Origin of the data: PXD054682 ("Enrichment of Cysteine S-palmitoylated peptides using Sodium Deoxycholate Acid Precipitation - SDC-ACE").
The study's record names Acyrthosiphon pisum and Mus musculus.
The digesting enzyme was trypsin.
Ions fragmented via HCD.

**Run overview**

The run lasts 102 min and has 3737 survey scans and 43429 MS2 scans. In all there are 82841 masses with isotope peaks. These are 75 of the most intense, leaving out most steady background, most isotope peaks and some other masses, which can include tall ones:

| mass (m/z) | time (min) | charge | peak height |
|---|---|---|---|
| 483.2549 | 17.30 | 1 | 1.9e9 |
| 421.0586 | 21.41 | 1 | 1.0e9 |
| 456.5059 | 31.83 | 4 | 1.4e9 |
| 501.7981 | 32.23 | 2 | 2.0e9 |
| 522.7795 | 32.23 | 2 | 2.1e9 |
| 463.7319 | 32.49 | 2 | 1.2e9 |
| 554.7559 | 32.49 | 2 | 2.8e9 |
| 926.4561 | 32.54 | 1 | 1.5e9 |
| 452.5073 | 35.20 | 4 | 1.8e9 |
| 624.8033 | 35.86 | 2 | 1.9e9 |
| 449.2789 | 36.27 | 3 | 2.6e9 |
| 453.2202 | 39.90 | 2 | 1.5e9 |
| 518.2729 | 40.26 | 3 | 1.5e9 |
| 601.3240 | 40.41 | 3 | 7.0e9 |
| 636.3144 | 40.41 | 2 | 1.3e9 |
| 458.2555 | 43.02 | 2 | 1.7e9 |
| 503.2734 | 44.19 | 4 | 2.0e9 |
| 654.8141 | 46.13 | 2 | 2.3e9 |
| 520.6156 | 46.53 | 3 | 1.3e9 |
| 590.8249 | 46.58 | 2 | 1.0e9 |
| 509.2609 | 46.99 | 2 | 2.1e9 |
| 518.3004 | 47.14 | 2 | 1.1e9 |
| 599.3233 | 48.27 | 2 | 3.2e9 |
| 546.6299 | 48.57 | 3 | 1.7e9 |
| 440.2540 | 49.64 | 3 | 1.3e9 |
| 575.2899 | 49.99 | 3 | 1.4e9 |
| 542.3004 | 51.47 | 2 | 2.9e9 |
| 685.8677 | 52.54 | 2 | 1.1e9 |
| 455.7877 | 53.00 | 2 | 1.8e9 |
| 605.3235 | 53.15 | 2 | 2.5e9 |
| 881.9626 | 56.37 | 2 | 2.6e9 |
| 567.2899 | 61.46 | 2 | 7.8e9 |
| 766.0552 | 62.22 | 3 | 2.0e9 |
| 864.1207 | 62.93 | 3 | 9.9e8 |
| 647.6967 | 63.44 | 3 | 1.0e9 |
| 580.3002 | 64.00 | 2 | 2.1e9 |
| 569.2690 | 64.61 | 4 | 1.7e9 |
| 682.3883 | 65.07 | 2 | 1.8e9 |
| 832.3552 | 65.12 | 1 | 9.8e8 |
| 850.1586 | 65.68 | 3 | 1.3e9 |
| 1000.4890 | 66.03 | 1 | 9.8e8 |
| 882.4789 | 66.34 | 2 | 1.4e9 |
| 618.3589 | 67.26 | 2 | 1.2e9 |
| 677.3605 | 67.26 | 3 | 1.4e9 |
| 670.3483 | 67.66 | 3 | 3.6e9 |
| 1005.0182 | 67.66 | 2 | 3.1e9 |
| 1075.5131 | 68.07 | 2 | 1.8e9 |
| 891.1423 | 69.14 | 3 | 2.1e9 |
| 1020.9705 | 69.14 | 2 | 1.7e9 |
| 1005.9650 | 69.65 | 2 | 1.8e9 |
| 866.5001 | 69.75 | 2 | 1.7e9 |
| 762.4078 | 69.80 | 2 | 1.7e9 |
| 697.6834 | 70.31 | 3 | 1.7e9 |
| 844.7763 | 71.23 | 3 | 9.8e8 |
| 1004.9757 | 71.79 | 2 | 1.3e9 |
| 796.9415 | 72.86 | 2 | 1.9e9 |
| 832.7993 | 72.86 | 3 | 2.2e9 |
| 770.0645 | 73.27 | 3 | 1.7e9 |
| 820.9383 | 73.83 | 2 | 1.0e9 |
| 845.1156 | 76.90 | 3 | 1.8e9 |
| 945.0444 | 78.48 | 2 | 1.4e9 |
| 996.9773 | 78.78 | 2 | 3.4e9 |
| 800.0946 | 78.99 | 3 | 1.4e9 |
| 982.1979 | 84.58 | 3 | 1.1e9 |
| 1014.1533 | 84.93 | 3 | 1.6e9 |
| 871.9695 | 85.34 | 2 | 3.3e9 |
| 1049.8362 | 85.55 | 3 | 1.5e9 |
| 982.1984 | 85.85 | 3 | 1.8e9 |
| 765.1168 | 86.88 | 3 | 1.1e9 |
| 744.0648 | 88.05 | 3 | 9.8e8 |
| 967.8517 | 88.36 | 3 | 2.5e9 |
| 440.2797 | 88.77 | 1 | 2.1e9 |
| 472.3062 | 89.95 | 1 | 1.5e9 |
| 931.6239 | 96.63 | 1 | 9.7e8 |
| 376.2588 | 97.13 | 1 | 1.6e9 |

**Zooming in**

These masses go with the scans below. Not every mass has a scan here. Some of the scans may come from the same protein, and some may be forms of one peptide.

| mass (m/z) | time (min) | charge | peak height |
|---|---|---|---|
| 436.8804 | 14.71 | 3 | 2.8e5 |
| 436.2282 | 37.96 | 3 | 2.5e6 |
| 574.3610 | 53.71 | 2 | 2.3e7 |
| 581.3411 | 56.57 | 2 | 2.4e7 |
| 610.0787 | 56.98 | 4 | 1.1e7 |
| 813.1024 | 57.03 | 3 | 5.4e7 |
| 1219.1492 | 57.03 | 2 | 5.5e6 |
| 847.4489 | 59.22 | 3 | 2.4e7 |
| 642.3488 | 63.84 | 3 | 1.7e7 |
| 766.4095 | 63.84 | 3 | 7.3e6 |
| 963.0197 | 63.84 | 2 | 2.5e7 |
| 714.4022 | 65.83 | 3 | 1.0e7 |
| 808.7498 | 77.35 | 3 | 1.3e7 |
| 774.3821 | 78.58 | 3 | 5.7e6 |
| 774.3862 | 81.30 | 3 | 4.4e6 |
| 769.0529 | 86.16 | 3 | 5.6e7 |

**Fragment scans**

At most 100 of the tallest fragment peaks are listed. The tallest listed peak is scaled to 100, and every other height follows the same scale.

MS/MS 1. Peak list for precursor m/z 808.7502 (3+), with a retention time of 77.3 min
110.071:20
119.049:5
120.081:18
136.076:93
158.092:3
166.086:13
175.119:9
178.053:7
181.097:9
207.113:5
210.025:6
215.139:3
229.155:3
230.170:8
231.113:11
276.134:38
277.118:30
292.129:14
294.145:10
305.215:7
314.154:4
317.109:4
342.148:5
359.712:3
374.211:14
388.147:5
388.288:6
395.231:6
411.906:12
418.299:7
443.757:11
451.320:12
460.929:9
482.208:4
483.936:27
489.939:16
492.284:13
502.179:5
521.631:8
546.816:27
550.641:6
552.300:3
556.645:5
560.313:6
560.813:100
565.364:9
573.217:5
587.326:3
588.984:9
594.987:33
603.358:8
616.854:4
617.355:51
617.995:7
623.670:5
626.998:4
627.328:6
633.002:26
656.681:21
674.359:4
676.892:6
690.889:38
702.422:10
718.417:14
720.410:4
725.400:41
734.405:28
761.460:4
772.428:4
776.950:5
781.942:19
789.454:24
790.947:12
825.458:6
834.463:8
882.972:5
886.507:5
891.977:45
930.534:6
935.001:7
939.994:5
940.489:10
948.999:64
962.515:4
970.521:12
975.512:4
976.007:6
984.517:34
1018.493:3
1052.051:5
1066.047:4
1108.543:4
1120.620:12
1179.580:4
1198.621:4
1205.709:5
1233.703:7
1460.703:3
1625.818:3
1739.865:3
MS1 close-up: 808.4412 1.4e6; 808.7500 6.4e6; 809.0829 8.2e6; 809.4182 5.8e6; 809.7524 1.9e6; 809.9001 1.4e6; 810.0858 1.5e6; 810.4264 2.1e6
Labelled peaks: {"y1 +F": 166.086, "y2 +Q": 294.145, "b3 +(+304.21)-RQE": 718.417, "b3++": 359.712, "b4 +A": 789.454, "b4++": 395.231, "b5 +P": 886.507, "b5++": 443.757, "b6++ +P": 492.284, "b7 +H": 1120.620, "b7++": 560.813, "b8 +I": 1233.703, "b8++": 617.355, "b9++ +F": 690.889, "b10++ +S": 734.405, "b11++ +I": 790.947, "b12++ +S": 834.463, "b13++ +D": 891.977, "b14++ +N": 948.999, "b15++ +A": 984.517, "b16++ +Y": 1066.047, "y2-H2O": 276.134, "y2-NH3": 277.118, "b4-NH3": 772.428, "b7-NH3++": 552.300, "b10-H2O++": 725.400, "b11-H2O++": 781.942, "b12-H2O++": 825.458, "b13-H2O++": 882.972, "b14-H2O++": 939.994, "b14-NH3++": 940.489, "b15-H2O++": 975.512, "b15-NH3++": 976.007, "a4": 761.460, "a8": 1205.709, "internal-YQ": 292.129, "internal-SDN": 317.109, "internal-SDNA": 388.147, "immonium H": 110.071, "immonium F": 120.081, "immonium Y": 136.076, "intact tag": 305.215}
Candidates, best first:
1) (+304.21)-RQEAPPHIFSISDNAYQF [99%]

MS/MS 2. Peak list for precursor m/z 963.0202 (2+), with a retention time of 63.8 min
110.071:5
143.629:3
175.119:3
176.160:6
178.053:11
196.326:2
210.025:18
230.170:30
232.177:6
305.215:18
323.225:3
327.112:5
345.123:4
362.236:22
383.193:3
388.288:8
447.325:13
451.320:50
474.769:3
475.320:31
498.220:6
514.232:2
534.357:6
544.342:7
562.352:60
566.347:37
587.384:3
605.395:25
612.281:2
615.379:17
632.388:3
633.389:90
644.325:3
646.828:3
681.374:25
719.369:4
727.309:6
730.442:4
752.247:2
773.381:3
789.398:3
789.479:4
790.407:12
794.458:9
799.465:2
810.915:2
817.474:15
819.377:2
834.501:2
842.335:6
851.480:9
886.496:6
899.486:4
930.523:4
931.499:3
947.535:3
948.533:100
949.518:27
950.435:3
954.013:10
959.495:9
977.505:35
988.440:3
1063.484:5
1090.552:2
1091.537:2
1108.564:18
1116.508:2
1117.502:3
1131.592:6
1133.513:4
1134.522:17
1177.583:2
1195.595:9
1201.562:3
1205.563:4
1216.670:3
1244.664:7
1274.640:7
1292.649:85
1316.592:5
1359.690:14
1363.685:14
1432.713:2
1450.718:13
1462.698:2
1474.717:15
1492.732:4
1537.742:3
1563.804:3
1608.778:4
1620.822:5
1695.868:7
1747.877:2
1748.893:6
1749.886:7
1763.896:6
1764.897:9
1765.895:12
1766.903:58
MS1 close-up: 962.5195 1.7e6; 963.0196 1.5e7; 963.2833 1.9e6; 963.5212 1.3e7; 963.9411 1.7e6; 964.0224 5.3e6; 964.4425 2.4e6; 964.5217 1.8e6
Labelled peaks: {"y1 +K(+304.21)": 451.320, "y2 +D": 566.347, "y3 +D": 681.374, "y4 +L": 794.458, "y5 +G": 851.480, "y6 +P": 948.533, "y6++": 474.769, "y7 +C(+57.02)": 1108.564, "y8 +S": 1195.595, "y9 +P": 1292.649, "y9++": 646.828, "y10 +A": 1363.685, "y11 +S": 1450.718, "y12 +L": 1563.804, "b1 +(+304.21)-G": 362.236, "b2 +L": 475.320, "b3 +S": 562.352, "b4 +A": 633.389, "b5 +P": 730.442, "b6 +S": 817.474, "b7 +C(+57.02)": 977.505, "b10 +PGL": 1244.664, "b11 +D": 1359.690, "b12 +D": 1474.717, "y6-H2O": 930.523, "y6-NH3": 931.499, "y7-H2O": 1090.552, "y7-NH3": 1091.537, "y8-H2O": 1177.583, "y9-H2O": 1274.640, "y11-H2O": 1432.713, "b3-H2O": 544.342, "b4-H2O": 615.379, "b6-H2O": 799.465, "b7-H2O": 959.495, "a2": 447.325, "a3": 534.357, "a4": 605.395, "a6": 789.479, "a10": 1216.670, "precursor-H2O++": 954.013, "internal-PSC(+57.02)-H2O": 327.112, "internal-PSC(+57.02)": 345.123, "internal-PGLD": 383.193, "internal-PGLDD": 498.220, "internal-PSC(+57.02)PGL": 612.281, "intact tag": 305.215}
Candidates, best first:
1) (+304.21)-GLSAPSC(+57.02)PGLDDK(+304.21) [99%]

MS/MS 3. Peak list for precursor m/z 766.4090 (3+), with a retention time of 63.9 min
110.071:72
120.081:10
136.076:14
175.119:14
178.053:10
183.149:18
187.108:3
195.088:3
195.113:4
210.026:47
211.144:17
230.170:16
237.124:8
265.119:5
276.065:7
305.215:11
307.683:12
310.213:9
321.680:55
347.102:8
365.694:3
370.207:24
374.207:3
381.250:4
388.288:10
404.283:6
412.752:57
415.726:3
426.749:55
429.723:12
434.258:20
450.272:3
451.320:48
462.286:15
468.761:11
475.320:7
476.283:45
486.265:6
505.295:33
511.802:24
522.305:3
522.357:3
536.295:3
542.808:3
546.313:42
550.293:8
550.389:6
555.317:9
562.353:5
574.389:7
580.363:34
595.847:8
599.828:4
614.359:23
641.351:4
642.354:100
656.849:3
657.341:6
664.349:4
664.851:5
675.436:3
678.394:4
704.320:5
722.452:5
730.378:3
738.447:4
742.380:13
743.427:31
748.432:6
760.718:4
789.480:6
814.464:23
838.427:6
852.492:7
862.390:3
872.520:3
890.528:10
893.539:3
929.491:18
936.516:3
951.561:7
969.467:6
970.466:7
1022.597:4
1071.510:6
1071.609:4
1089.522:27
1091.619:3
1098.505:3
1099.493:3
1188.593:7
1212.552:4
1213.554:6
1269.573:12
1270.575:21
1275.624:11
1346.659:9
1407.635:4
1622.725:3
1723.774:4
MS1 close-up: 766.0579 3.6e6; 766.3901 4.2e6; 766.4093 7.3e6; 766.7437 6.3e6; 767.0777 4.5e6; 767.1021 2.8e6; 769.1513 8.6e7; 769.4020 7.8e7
Labelled peaks: {"y1 +K(+304.21)": 451.320, "y2 +E": 580.363, "y3 +Y": 743.427, "y4 +A": 814.464, "y5 +N(+0.98)": 929.491, "y6 +C(+57.02)": 1089.522, "y7 +V": 1188.593, "y8 +S": 1275.624, "y9 +A": 1346.659, "b1 +(+304.21)-E": 434.258, "b2 +A": 505.295, "b3 +H": 642.354, "b3++": 321.680, "b4++ +P": 370.207, "b5 +L": 852.492, "b5++": 426.749, "b6 +V": 951.561, "b6++": 476.283, "b7 +A": 1022.597, "b7++": 511.802, "b8++ +S": 555.317, "b11++ +VC(+57.02)N(+0.98)": 742.380, "y2-H2O": 562.353, "y6-H2O": 1071.510, "b8-H2O": 1091.619, "b8-H2O++": 546.313, "b9-H2O++": 595.847, "a3": 614.359, "internal-PL-CO": 183.149, "internal-SV": 187.108, "internal-PL": 211.144, "internal-C(+57.02)N(+0.98)": 276.065, "internal-PLV": 310.213, "internal-C(+57.02)N(+0.98)A": 347.102, "internal-PLVA": 381.250, "immonium H": 110.071, "immonium Y": 136.076, "intact tag": 305.215}
Candidates, best first:
1) (+304.21)-EAHPLVASVC(+57.02)N(+0.98)AYEK(+304.21) [99%]

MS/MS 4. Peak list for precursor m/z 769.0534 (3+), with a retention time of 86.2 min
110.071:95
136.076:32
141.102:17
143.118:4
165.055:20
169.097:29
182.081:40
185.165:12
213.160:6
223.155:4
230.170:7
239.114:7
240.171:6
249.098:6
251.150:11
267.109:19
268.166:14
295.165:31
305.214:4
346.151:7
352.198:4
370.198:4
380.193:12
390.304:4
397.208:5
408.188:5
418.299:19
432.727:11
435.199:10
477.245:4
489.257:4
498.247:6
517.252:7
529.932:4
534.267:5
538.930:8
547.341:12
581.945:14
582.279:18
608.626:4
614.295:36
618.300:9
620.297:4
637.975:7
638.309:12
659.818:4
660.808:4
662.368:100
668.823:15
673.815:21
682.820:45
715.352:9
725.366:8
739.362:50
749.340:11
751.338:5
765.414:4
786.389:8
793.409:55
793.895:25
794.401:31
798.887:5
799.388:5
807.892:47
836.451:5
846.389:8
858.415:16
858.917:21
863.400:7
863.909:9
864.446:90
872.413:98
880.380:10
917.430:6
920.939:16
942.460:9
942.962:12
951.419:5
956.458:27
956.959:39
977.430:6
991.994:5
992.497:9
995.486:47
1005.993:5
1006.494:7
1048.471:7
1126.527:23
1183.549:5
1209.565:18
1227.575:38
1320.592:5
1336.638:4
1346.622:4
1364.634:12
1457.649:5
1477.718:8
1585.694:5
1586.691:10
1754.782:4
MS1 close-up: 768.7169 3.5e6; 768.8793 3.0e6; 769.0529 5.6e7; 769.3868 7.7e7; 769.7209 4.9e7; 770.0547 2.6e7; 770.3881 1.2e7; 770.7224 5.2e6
Labelled peaks: {"y1 +Y": 182.081, "y2 +L": 295.165, "b1 +(+304.21)-I": 418.299, "b2 +E": 547.341, "b3 +D": 662.368, "b4 +M": 793.409, "b5 +A": 864.446, "b6 +M": 995.486, "b7 +M": 1126.527, "b8 +T": 1227.575, "b9 +H": 1364.634, "b9++": 682.820, "b10 +L": 1477.718, "b10++": 739.362, "b11++ +H": 807.892, "b12++ +E": 872.413, "b13++ +P": 920.939, "b14++ +A": 956.458, "b15++ +V": 1005.993, "b8-H2O": 1209.565, "b9-H2O": 1346.622, "b9-H2O++": 673.815, "b11-H2O++": 798.887, "b12-H2O++": 863.400, "a1": 390.304, "a4": 765.414, "a5": 836.451, "a9": 1336.638, "internal-PA-CO": 141.102, "internal-PA": 169.097, "internal-VL-CO": 185.165, "internal-VL": 213.160, "internal-HL-CO": 223.155, "internal-TH": 239.114, "internal-HE-H2O": 249.098, "internal-HL": 251.150, "internal-HE": 267.109, "internal-PAV": 268.166, "internal-THL": 352.198, "internal-LHE": 380.193, "internal-EPAV": 397.208, "internal-HEPA": 435.199, "internal-LHEP": 477.245, "internal-THLH": 489.257, "internal-HLHE": 517.252, "immonium H": 110.071, "immonium Y": 136.076, "intact tag": 305.214, "b11-H2O++ isotope": 799.388, "b12-H2O++ isotope": 863.909, "b14++ isotope": 956.959, "b15++ isotope": 1006.494}
Candidates, best first:
1) (+304.21)-IEDMAMMTHLHEPAVLY [99%]

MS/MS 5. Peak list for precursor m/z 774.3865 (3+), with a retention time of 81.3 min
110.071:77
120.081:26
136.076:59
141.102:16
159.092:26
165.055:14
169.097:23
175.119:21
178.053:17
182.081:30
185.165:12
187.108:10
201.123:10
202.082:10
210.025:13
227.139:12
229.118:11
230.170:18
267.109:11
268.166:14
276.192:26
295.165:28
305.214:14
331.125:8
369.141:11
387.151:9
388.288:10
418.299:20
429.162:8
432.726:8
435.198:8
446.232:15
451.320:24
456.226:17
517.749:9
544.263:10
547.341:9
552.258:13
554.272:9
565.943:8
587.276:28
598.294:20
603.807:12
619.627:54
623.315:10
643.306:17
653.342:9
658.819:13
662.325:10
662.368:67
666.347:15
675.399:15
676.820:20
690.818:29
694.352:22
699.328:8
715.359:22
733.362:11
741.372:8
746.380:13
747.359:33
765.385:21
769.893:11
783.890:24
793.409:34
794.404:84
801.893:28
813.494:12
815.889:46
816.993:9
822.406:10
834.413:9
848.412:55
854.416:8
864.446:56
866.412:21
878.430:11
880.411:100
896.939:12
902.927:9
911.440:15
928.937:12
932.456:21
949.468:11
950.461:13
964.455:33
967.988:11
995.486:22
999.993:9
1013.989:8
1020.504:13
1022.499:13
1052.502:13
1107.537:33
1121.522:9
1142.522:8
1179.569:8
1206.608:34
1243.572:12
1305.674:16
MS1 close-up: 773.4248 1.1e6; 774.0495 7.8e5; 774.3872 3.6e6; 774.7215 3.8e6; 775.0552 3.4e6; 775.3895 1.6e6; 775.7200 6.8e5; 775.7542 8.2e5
Relative to scan 4, the neutral mass is about 16.00 Da heavier. Recurring here: that scan's b1, b2, b3, b4, b5, b6, y1 and y2. Shifted by that mass, divided by the ion's charge: that scan's b7 to 1142.522, b8 to 1243.572, b9++ to 690.818, b10++ to 747.359, b11++ to 815.889.
Labelled peaks: {"y1 +Y": 182.081, "y2 +L": 295.165, "b1 +(+304.21)-I": 418.299, "b2 +E": 547.341, "b3 +D": 662.368, "b4 +M": 793.409, "b5 +A": 864.446, "b6 +M": 995.486, "b7 +M(+15.99)": 1142.522, "b8 +T": 1243.572, "b9++ +H": 690.818, "b10++ +L": 747.359, "b11++ +H": 815.889, "b12++ +E": 880.411, "b13++ +P": 928.937, "b14++ +A": 964.455, "b15++ +V": 1013.989, "b8-CH4SO": 1179.569, "internal-PAV": 268.166, "internal-HEPA": 435.198, "immonium H": 110.071, "immonium Y": 136.076, "intact tag": 305.214}
Candidates, best first:
1) (+304.21)-IEDMAMM(+15.99)THLHEPAVLY [98%]

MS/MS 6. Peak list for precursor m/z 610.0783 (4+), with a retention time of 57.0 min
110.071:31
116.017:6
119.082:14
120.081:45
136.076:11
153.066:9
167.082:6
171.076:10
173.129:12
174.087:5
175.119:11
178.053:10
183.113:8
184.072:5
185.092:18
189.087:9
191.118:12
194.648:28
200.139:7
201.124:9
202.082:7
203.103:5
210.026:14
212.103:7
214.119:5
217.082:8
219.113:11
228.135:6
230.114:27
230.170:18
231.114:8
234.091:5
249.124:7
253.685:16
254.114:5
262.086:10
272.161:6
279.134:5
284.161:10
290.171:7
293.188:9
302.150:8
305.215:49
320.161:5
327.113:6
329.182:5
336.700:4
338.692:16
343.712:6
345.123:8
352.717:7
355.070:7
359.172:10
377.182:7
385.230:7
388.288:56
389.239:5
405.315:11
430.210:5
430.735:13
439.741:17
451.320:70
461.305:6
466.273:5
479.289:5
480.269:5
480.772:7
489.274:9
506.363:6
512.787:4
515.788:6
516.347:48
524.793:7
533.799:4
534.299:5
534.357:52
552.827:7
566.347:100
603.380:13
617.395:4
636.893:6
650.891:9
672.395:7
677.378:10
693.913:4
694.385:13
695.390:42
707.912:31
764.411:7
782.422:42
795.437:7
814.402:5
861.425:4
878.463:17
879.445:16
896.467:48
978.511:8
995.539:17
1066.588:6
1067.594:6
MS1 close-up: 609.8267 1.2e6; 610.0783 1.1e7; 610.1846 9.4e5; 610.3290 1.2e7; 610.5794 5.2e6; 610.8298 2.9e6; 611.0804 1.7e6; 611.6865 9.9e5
Labelled peaks: {"y1 +K(+304.21)": 451.320, "y2 +D": 566.347, "y3 +E": 695.390, "y4 +S": 782.422, "b2 +K(+304.21)T": 534.357, "b3 +C(+57.02)": 694.385, "b4 +T": 795.437, "b7 +TVA": 1066.588, "b7++": 533.799, "y3-H2O": 677.378, "y4-H2O": 764.411, "b2-H2O": 516.347, "b3-H2O++": 338.692, "b5-H2O++": 439.741, "b6-H2O++": 489.274, "b7-H2O++": 524.793, "a1": 405.315, "a2": 506.363, "internal-TV-CO": 173.129, "internal-NS-CO": 174.087, "internal-TV-H2O": 183.113, "internal-NS-H2O": 184.072, "internal-TT-H2O": 185.092, "internal-SE-CO": 189.087, "internal-AF-CO": 191.118, "internal-QV-CO": 200.139, "internal-TV": 201.124, "internal-NS": 202.082, "internal-TT": 203.103, "internal-TQ-H2O": 212.103, "internal-VN": 214.119, "internal-SE": 217.082, "internal-AF": 219.113, "internal-QV": 228.135, "internal-TQ": 230.114, "internal-FT-H2O": 231.114, "internal-TC(+57.02)-CO": 234.091, "internal-FT": 249.124, "internal-TC(+57.02)": 262.086, "internal-TVA": 272.161, "internal-AFT-H2O": 302.150, "internal-AFT": 320.161, "internal-TQV": 329.182, "internal-FTQ-H2O": 359.172, "internal-FTQ": 377.182, "immonium F": 120.081, "intact tag": 305.215, "b7++ isotope": 534.299, "b7 isotope": 1067.594}
Candidates, best first:
1) K(+304.21)TC(+57.02)TTVAFTQVNSEDK(+304.21) [90%]
2) (+304.21)-KTC(+57.02)TTVAFTQVNSEDK(+304.21) [10%]
These differ only in where the modification sits.

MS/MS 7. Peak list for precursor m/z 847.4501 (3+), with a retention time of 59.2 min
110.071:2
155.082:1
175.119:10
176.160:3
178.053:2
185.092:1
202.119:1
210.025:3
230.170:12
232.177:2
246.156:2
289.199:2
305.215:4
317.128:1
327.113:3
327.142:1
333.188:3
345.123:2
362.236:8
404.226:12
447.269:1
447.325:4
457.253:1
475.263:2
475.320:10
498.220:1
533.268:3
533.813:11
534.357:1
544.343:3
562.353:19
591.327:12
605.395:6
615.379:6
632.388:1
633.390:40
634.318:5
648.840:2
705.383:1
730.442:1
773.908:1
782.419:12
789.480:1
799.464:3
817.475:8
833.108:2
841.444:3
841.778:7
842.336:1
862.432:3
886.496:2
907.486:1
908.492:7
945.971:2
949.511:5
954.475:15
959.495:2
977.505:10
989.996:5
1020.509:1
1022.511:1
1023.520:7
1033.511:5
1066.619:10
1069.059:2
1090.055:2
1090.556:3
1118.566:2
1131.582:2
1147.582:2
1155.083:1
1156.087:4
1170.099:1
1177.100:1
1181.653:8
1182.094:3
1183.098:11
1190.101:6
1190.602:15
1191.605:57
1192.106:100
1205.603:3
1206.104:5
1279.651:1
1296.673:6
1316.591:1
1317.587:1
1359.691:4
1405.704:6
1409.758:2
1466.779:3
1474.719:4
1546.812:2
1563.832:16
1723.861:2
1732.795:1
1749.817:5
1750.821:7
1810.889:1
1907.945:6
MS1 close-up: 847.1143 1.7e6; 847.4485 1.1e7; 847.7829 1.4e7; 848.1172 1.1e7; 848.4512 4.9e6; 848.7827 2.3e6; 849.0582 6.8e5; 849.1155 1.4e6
Against scan 2, this peptide measures about 615.30 Da heavier. Shared peaks include that scan's b2, b3, b4, b5, b6, b7, b11 and b12. Shifted by that mass: that scan's y1 to 1066.619 (y7 here), y2 to 1181.653 (y8 here), y3 to 1296.673 (y9 here), y4 to 1409.758 (y10 here), y5 to 1466.779 (y11 here).
Labelled peaks: {"y1 +R": 175.119, "y2 +A": 246.156, "y3 +S": 333.188, "y4 +A": 404.226, "y5 +E": 533.268, "y6 +T": 634.318, "y7 +K(+304.21)": 1066.619, "y7++": 533.813, "y8 +D": 1181.653, "y8++": 591.327, "y9 +D": 1296.673, "y9++": 648.840, "y10 +L": 1409.758, "y10++": 705.383, "y11 +G": 1466.779, "y12 +P": 1563.832, "y12++": 782.419, "y13 +C(+57.02)": 1723.861, "y13++": 862.432, "y14 +S": 1810.889, "y15 +P": 1907.945, "y15++": 954.475, "y16++ +A": 989.996, "y17++ +S": 1033.511, "y18++ +L": 1090.055, "b1 +(+304.21)-G": 362.236, "b2 +L": 475.320, "b3 +S": 562.353, "b4 +A": 633.390, "b5 +P": 730.442, "b6 +S": 817.475, "b7 +C(+57.02)": 977.505, "b9 +PG": 1131.582, "b11 +LD": 1359.691, "b12 +D": 1474.719, "b15++ +K(+304.21)TE": 1069.059, "y9-NH3": 1279.651, "y12-NH3": 1546.812, "y12-NH3++": 773.908, "y15-NH3++": 945.971, "b3-H2O": 544.343, "b4-H2O": 615.379, "b6-H2O": 799.464, "b7-H2O": 959.495, "a2": 447.325, "a3": 534.357, "a4": 605.395, "a6": 789.480, "a7": 949.511, "precursor-H2O+++": 841.444, "precursor-NH3+++": 841.778, "internal-PG": 155.082, "internal-PS": 185.092, "internal-PSC(+57.02)-H2O": 327.113, "internal-PSC(+57.02)": 345.123, "internal-PGLDD": 498.220, "intact tag": 305.215, "y18++ isotope": 1090.556}
Candidates, best first:
1) (+304.21)-GLSAPSC(+57.02)PGLDDK(+304.21)TEASAR [99%]

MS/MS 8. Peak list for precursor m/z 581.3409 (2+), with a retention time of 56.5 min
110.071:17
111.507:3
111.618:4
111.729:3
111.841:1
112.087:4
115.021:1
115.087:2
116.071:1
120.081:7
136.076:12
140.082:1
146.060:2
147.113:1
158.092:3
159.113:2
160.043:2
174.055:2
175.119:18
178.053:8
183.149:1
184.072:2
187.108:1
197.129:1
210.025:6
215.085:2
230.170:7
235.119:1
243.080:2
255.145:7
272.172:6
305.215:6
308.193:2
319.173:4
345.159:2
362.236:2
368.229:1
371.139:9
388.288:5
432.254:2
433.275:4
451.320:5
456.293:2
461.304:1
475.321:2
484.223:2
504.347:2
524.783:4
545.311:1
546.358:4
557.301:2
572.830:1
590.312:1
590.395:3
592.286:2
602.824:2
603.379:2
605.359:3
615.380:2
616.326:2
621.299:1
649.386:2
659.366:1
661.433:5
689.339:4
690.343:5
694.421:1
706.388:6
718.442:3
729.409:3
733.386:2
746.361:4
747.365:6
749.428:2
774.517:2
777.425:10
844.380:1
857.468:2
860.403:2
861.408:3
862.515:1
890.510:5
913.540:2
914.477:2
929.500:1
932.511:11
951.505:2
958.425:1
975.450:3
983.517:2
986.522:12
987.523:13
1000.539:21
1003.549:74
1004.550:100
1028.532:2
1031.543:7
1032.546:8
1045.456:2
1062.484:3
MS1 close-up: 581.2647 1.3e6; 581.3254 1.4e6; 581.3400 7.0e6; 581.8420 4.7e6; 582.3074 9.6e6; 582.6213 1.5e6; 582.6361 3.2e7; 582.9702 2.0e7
Labelled peaks: {"y1 +R": 175.119, "y2 +P": 272.172, "y4 +AL": 456.293, "y5 +C(+57.02)": 616.326, "y6 +L": 729.409, "b1 +(+304.21)-Q": 433.275, "b2 +L": 546.358, "b3 +C(+57.02)": 706.388, "b4 +A": 777.425, "b5 +L": 890.510, "y1-NH3": 158.092, "y2-NH3": 255.145, "y3-NH3": 368.229, "a4": 749.428, "a5": 862.515, "precursor-NH3++": 572.830, "immonium R-NH3": 112.087, "intact tag": 305.215}
Candidates, best first:
1) (+304.21)-QLC(+57.02)ALPR [75%]

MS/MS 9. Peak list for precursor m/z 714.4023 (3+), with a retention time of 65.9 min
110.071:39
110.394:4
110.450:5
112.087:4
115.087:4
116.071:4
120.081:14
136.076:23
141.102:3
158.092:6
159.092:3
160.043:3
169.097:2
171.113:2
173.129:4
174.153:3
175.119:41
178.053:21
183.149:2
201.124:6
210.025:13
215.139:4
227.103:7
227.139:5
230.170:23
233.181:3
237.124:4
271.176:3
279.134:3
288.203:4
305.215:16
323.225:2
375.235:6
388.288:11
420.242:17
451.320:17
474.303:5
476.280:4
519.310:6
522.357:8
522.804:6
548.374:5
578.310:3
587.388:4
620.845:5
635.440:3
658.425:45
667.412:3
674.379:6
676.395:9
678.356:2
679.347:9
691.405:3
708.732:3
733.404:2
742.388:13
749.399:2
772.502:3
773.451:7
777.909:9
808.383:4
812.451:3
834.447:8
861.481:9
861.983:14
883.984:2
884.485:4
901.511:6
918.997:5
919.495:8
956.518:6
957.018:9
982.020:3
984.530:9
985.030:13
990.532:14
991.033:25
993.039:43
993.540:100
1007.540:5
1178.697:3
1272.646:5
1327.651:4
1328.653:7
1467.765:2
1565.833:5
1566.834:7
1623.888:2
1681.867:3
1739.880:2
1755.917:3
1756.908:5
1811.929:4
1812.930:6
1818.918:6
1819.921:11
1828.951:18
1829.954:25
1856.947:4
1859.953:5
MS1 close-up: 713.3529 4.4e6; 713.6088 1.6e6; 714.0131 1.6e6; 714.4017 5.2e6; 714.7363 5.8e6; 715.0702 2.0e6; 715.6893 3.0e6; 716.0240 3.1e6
Labelled peaks: {"y1 +R": 175.119, "y2 +L": 288.203, "y3 +S": 375.235, "y4 +V": 474.303, "y5 +L": 587.388, "y6 +A": 658.425, "y7 +D": 773.451, "y8 +Q": 901.511, "y9++ +K(+304.21)": 667.412, "y12++ +VC(+57.02)E": 861.481, "b1 +(+304.21)-D": 420.242, "b2 +V": 519.310, "b3 +C(+57.02)": 679.347, "b4 +E": 808.383, "b5++ +K(+304.21)": 620.845, "b7++ +QD": 742.388, "b8++ +A": 777.909, "b9++ +L": 834.447, "b10++ +V": 883.984, "y1-NH3": 158.092, "y2-NH3": 271.176, "y8-NH3": 884.485, "precursor-NH3+++": 708.732, "internal-K(+304.21)QD": 676.395, "immonium R-NH3": 112.087, "intact tag": 305.215, "y12++ isotope": 861.983}
Candidates, best first:
1) (+304.21)-DVC(+57.02)EK(+304.21)QDALVSLR [99%]

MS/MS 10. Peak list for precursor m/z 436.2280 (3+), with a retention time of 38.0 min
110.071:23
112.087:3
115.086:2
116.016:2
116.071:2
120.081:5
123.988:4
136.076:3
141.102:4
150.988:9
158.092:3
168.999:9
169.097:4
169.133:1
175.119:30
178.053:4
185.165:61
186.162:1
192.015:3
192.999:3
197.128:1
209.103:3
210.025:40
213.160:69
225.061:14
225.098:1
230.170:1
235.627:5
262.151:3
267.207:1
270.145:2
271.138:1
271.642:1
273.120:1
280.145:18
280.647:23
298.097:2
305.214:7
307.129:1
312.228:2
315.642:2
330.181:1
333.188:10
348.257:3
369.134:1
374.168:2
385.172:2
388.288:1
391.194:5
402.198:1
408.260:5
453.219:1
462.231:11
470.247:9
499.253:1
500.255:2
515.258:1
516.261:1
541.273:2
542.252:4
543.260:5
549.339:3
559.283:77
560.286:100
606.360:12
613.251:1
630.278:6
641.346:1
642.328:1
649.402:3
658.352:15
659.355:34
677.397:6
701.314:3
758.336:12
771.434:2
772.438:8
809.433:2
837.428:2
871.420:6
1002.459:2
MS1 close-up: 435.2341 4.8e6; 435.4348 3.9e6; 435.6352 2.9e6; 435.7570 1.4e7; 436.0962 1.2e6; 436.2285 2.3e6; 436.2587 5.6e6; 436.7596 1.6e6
Labelled peaks: {"y1 +R": 175.119, "y2 +S": 262.151, "y3 +A": 333.188, "y4 +H": 470.247, "y4++": 235.627, "y5 +C(+57.02)": 630.278, "y5++": 315.642, "y6 +A": 701.314, "y7 +G": 758.336, "y8 +I": 871.420, "b2 +(+304.21)-MI": 549.339, "b3 +G": 606.360, "b4 +A": 677.397, "b5 +C(+57.02)": 837.428, "y1-NH3": 158.092, "y4-NH3": 453.219, "y5-NH3": 613.251, "y5-NH3++": 307.129, "a1": 408.260, "a4": 649.402, "a5": 809.433, "immonium H": 110.071, "immonium R-NH3": 112.087, "intact tag": 305.214}
Candidates, best first:
1) (+304.21)-MIGAC(+57.02)HASR [99%]

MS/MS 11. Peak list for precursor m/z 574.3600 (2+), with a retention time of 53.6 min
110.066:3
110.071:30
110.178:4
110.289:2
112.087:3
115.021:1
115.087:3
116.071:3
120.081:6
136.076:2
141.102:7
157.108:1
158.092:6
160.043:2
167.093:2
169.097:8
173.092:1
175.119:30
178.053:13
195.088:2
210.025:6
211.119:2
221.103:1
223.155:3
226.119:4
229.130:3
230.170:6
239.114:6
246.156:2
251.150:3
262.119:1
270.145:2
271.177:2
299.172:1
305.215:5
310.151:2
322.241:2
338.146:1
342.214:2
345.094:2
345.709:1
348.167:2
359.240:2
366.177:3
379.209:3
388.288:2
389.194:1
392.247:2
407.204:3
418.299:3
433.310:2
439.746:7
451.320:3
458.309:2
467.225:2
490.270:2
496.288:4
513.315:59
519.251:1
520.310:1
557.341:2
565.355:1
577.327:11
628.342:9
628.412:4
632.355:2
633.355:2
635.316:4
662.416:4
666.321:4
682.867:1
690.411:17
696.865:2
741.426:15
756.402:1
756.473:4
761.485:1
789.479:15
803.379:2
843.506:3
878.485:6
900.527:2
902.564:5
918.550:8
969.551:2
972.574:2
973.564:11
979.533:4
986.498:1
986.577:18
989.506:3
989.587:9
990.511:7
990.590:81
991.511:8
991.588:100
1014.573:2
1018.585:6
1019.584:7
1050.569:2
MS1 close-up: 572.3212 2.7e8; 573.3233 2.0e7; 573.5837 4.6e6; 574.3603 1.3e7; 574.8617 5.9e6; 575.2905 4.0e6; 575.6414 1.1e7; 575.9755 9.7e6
Labelled peaks: {"y1 +R": 175.119, "y2 +A": 246.156, "y3 +L": 359.240, "y4 +V": 458.309, "y6 +GI": 628.412, "y7 +Q": 756.473, "b1 +(+304.21)-S": 392.247, "b2 +Q": 520.310, "b3 +G": 577.327, "b4 +I": 690.411, "b5 +V": 789.479, "b6 +L": 902.564, "y1-H2O": 157.108, "y1-NH3": 158.092, "y2-NH3": 229.130, "y3-NH3": 342.214, "a4": 662.416, "a5": 761.485, "precursor-H2O++": 565.355, "immonium R-NH3": 112.087, "intact tag": 305.215}
Candidates, best first:
1) (+304.21)-SQGIVLAR [99%]

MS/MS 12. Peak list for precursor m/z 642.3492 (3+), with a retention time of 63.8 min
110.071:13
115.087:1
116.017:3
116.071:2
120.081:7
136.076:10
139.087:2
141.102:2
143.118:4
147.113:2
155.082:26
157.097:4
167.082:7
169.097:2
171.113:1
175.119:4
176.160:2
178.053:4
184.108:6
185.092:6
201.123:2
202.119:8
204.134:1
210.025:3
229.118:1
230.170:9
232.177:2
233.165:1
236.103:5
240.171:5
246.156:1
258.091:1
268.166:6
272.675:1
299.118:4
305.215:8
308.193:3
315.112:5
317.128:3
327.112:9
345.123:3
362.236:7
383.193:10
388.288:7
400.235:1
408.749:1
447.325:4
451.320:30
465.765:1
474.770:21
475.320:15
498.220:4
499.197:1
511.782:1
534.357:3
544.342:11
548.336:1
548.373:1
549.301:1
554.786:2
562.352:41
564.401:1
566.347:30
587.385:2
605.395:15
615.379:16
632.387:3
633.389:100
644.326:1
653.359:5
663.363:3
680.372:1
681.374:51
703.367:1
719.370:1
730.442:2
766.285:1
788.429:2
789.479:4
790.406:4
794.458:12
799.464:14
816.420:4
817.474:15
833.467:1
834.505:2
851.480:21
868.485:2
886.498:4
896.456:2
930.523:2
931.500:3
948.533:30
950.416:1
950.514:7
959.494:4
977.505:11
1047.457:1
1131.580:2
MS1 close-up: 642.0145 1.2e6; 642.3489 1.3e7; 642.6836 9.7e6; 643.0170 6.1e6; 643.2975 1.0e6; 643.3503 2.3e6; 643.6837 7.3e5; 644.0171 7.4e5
Same neutral mass as scan 2, at another charge and at about the same time. The peaks in common include that scan's b7, y1, y2, y3, y4, y5, y6 and y6++.
Labelled peaks: {"y1 +K(+304.21)": 451.320, "y2 +D": 566.347, "y3 +D": 681.374, "y4 +L": 794.458, "y5 +G": 851.480, "y6 +P": 948.533, "y6++": 474.770, "y7++ +C(+57.02)": 554.786, "b1 +(+304.21)-G": 362.236, "b2 +L": 475.320, "b3 +S": 562.352, "b4 +A": 633.389, "b5 +P": 730.442, "b6 +S": 817.474, "b7 +C(+57.02)": 977.505, "b9 +PG": 1131.580, "y2-H2O": 548.336, "y3-H2O": 663.363, "y5-H2O": 833.467, "y6-H2O": 930.523, "y6-NH3": 931.500, "y6-H2O++": 465.765, "b3-H2O": 544.342, "b4-H2O": 615.379, "b6-H2O": 799.464, "b7-H2O": 959.494, "a2": 447.325, "a3": 534.357, "a4": 605.395, "a6": 789.479, "internal-AP-CO": 141.102, "internal-GL-CO": 143.118, "internal-PG": 155.082, "internal-PS-CO": 157.097, "internal-PS-H2O": 167.082, "internal-AP": 169.097, "internal-GL": 171.113, "internal-PS": 185.092, "internal-LS": 201.123, "internal-LD": 229.118, "internal-C(+57.02)P": 258.091, "internal-PGL": 268.166, "internal-C(+57.02)PG": 315.112, "internal-PSC(+57.02)-H2O": 327.112, "internal-PSC(+57.02)": 345.123, "internal-PGLD": 383.193, "internal-PGLDD": 498.220, "internal-PSC(+57.02)PG": 499.197, "intact tag": 305.215}
Candidates, best first:
1) (+304.21)-GLSAPSC(+57.02)PGLDDK(+304.21) [99%]

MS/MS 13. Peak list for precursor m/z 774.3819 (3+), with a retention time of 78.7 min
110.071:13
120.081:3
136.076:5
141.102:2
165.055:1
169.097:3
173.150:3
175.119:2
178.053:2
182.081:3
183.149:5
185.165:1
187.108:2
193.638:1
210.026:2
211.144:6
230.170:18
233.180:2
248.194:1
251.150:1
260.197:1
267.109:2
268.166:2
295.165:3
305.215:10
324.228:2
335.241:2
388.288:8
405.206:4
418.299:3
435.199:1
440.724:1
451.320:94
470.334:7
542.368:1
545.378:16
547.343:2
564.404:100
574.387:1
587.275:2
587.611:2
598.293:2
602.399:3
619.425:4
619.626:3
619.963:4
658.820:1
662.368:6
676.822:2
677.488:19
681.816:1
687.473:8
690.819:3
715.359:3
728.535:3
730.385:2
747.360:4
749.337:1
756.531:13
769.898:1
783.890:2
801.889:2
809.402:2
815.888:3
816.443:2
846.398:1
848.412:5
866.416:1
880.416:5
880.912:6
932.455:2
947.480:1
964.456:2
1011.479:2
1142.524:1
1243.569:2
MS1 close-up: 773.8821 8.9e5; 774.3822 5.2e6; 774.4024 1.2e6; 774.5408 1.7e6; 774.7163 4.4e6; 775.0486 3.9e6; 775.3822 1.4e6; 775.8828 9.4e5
The same precursor as scan 5, but 3 min earlier. A modification may sit on another residue here, which would move the fragments between the two sites. Shared peaks include that scan's b8, b9++, b10++, b11++, b12++, b14++, y1 and y2.
Labelled peaks: {"y1 +Y": 182.081, "y2 +L": 295.165, "b1 +(+304.21)-I": 418.299, "b2 +E": 547.343, "b3 +D": 662.368, "b4 +M(+15.99)": 809.402, "b6 +AM": 1011.479, "b7 +M": 1142.524, "b8 +T": 1243.569, "b9++ +H": 690.819, "b10++ +L": 747.360, "b11++ +H": 815.888, "b12++ +E": 880.416, "b14++ +PA": 964.456, "b5-CH4SO": 816.443, "b6-CH4SO": 947.480, "b9-H2O++": 681.816, "immonium H": 110.071, "immonium Y": 136.076, "intact tag": 305.215, "b12++ isotope": 880.912}
Candidates, best first:
1) (+304.21)-IEDM(+15.99)AMMTHLHEPAVLY [90%]

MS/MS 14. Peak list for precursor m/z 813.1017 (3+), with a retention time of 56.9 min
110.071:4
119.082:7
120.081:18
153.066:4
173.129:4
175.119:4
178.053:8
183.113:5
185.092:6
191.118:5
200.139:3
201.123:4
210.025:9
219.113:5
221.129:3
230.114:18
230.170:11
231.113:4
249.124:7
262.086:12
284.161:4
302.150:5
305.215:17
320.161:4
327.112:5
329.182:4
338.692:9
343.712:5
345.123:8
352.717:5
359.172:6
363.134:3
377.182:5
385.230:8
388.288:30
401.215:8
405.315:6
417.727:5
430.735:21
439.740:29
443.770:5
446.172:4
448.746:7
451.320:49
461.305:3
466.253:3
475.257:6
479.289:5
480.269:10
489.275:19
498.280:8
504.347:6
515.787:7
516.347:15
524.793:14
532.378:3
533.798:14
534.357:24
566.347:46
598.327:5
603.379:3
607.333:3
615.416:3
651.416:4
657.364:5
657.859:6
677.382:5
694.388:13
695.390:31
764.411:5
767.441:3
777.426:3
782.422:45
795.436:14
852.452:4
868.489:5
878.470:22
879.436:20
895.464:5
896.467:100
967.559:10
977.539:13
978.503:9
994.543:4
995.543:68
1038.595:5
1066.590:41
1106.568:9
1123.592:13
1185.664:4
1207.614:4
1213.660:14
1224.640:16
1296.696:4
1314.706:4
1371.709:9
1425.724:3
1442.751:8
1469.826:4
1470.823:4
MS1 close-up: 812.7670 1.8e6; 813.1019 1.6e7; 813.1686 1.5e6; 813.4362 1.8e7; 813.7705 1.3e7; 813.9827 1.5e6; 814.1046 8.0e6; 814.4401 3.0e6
Same neutral mass as scan 6, in a different charge state and at about the same time. Recurring here: scan 6's b3, b4, b7, b7++, y1, y2, y3 and y4.
Labelled peaks: {"y1 +K(+304.21)": 451.320, "y2 +D": 566.347, "y3 +E": 695.390, "y4 +S": 782.422, "y7 +QVN": 1123.592, "y8 +T": 1224.640, "y9 +F": 1371.709, "b2 +K(+304.21)T": 534.357, "b3 +C(+57.02)": 694.388, "b4 +T": 795.436, "b5++ +T": 448.746, "b6++ +V": 498.280, "b7 +A": 1066.590, "b7++": 533.798, "b8 +F": 1213.660, "b8++": 607.333, "b9 +T": 1314.706, "b9++": 657.859, "y3-H2O": 677.382, "y4-H2O": 764.411, "y5-NH3": 879.436, "y6-NH3": 978.503, "y7-NH3": 1106.568, "y8-NH3": 1207.614, "b2-H2O": 516.347, "b3-H2O++": 338.692, "b4-H2O": 777.426, "b5-H2O": 878.470, "b5-H2O++": 439.740, "b6-H2O": 977.539, "b6-H2O++": 489.275, "b7-H2O++": 524.793, "b8-H2O++": 598.327, "b9-H2O": 1296.696, "a1": 405.315, "a4": 767.441, "a7": 1038.595, "a8": 1185.664, "internal-TV-CO": 173.129, "internal-TV-H2O": 183.113, "internal-AF-CO": 191.118, "internal-TV": 201.123, "internal-AF": 219.113, "internal-FT-CO": 221.129, "internal-TQ": 230.114, "internal-FT-H2O": 231.113, "internal-FT": 249.124, "internal-TC(+57.02)": 262.086, "internal-AFT-H2O": 302.150, "internal-AFT": 320.161, "internal-TQV": 329.182, "internal-TC(+57.02)T-H2O": 345.123, "internal-FTQ-H2O": 359.172, "internal-TC(+57.02)T": 363.134, "internal-FTQ": 377.182, "immonium F": 120.081, "intact tag": 305.215}
Candidates, best first:
1) K(+304.21)TC(+57.02)TTVAFTQVNSEDK(+304.21) [90%]
2) (+304.21)-KTC(+57.02)TTVAFTQVNSEDK(+304.21) [5%]
These differ only in where the modification sits.

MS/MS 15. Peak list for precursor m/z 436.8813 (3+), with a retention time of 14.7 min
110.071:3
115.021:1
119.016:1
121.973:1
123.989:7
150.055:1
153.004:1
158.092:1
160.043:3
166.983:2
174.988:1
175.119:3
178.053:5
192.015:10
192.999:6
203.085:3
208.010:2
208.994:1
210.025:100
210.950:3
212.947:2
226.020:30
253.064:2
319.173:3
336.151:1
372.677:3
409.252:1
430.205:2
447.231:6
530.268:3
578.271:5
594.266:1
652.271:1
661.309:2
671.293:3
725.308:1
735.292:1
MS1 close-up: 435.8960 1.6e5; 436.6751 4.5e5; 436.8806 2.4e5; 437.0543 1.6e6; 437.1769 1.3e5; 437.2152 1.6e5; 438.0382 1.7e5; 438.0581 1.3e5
Labelled peaks: {"y1 +R": 175.119, "y5": 652.271, "y1-NH3": 158.092, "immonium H": 110.071}
Candidates, best first:
1) (+304.21)-SHQSC(+57.02)ETR [90%]

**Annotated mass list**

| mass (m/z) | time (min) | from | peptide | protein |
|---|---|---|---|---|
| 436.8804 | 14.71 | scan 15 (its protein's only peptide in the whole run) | (+304.21)-SHQSC(+57.02)ETR | Acd (rests on one peptide) |
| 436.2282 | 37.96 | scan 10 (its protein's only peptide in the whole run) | (+304.21)-MIGAC(+57.02)HASR | Thrb (or a close relative) (rests on one peptide) |
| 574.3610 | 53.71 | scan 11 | (+304.21)-SQGIVLAR | Cyp2d22 |
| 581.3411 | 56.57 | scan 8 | (+304.21)-QLC(+57.02)ALPR (uncertain) | Cyp2d22, if the peptide is right |
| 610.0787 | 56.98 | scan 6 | K(+304.21)TC(+57.02)TTVAFTQVNSEDK(+304.21) (site uncertain) | Rpl7a |
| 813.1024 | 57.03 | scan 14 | K(+304.21)TC(+57.02)TTVAFTQVNSEDK(+304.21) (site uncertain) | Rpl7a |
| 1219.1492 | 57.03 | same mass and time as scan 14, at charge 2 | K(+304.21)TC(+57.02)TTVAFTQVNSEDK(+304.21) (site uncertain) | Rpl7a |
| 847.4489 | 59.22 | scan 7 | (+304.21)-GLSAPSC(+57.02)PGLDDK(+304.21)TEASAR | Plin1 |
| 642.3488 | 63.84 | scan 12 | (+304.21)-GLSAPSC(+57.02)PGLDDK(+304.21) | Plin1 |
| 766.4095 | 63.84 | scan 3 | (+304.21)-EAHPLVASVC(+57.02)N(+0.98)AYEK(+304.21) | Plin1 |
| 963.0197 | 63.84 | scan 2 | (+304.21)-GLSAPSC(+57.02)PGLDDK(+304.21) | Plin1 |
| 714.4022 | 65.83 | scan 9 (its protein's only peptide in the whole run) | (+304.21)-DVC(+57.02)EK(+304.21)QDALVSLR | Rufy3 (rests on one peptide) |
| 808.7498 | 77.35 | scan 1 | (+304.21)-RQEAPPHIFSISDNAYQF | Myh4 (or a close relative) |
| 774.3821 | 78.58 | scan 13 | (+304.21)-IEDM(+15.99)AMMTHLHEPAVLY | Myh4 (or a close relative) |
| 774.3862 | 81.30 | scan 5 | (+304.21)-IEDMAMM(+15.99)THLHEPAVLY | Myh4 (or a close relative) |
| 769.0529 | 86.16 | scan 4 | (+304.21)-IEDMAMMTHLHEPAVLY | Myh4 (or a close relative) |

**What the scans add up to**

- Scans 1, 4, 5 and 13: 2 peptides of Myosin-4 (Myh4, Q5SX39). These scans cover residues 88-104 and 148-165 of its 1939 residues. Each could also come from a close relative.
- Scans 2, 3, 7 and 12: 3 peptides of Perilipin-1 (Plin1, Q8CGN5). These scans cover residues 46-60 and 458-476 of its 517 residues.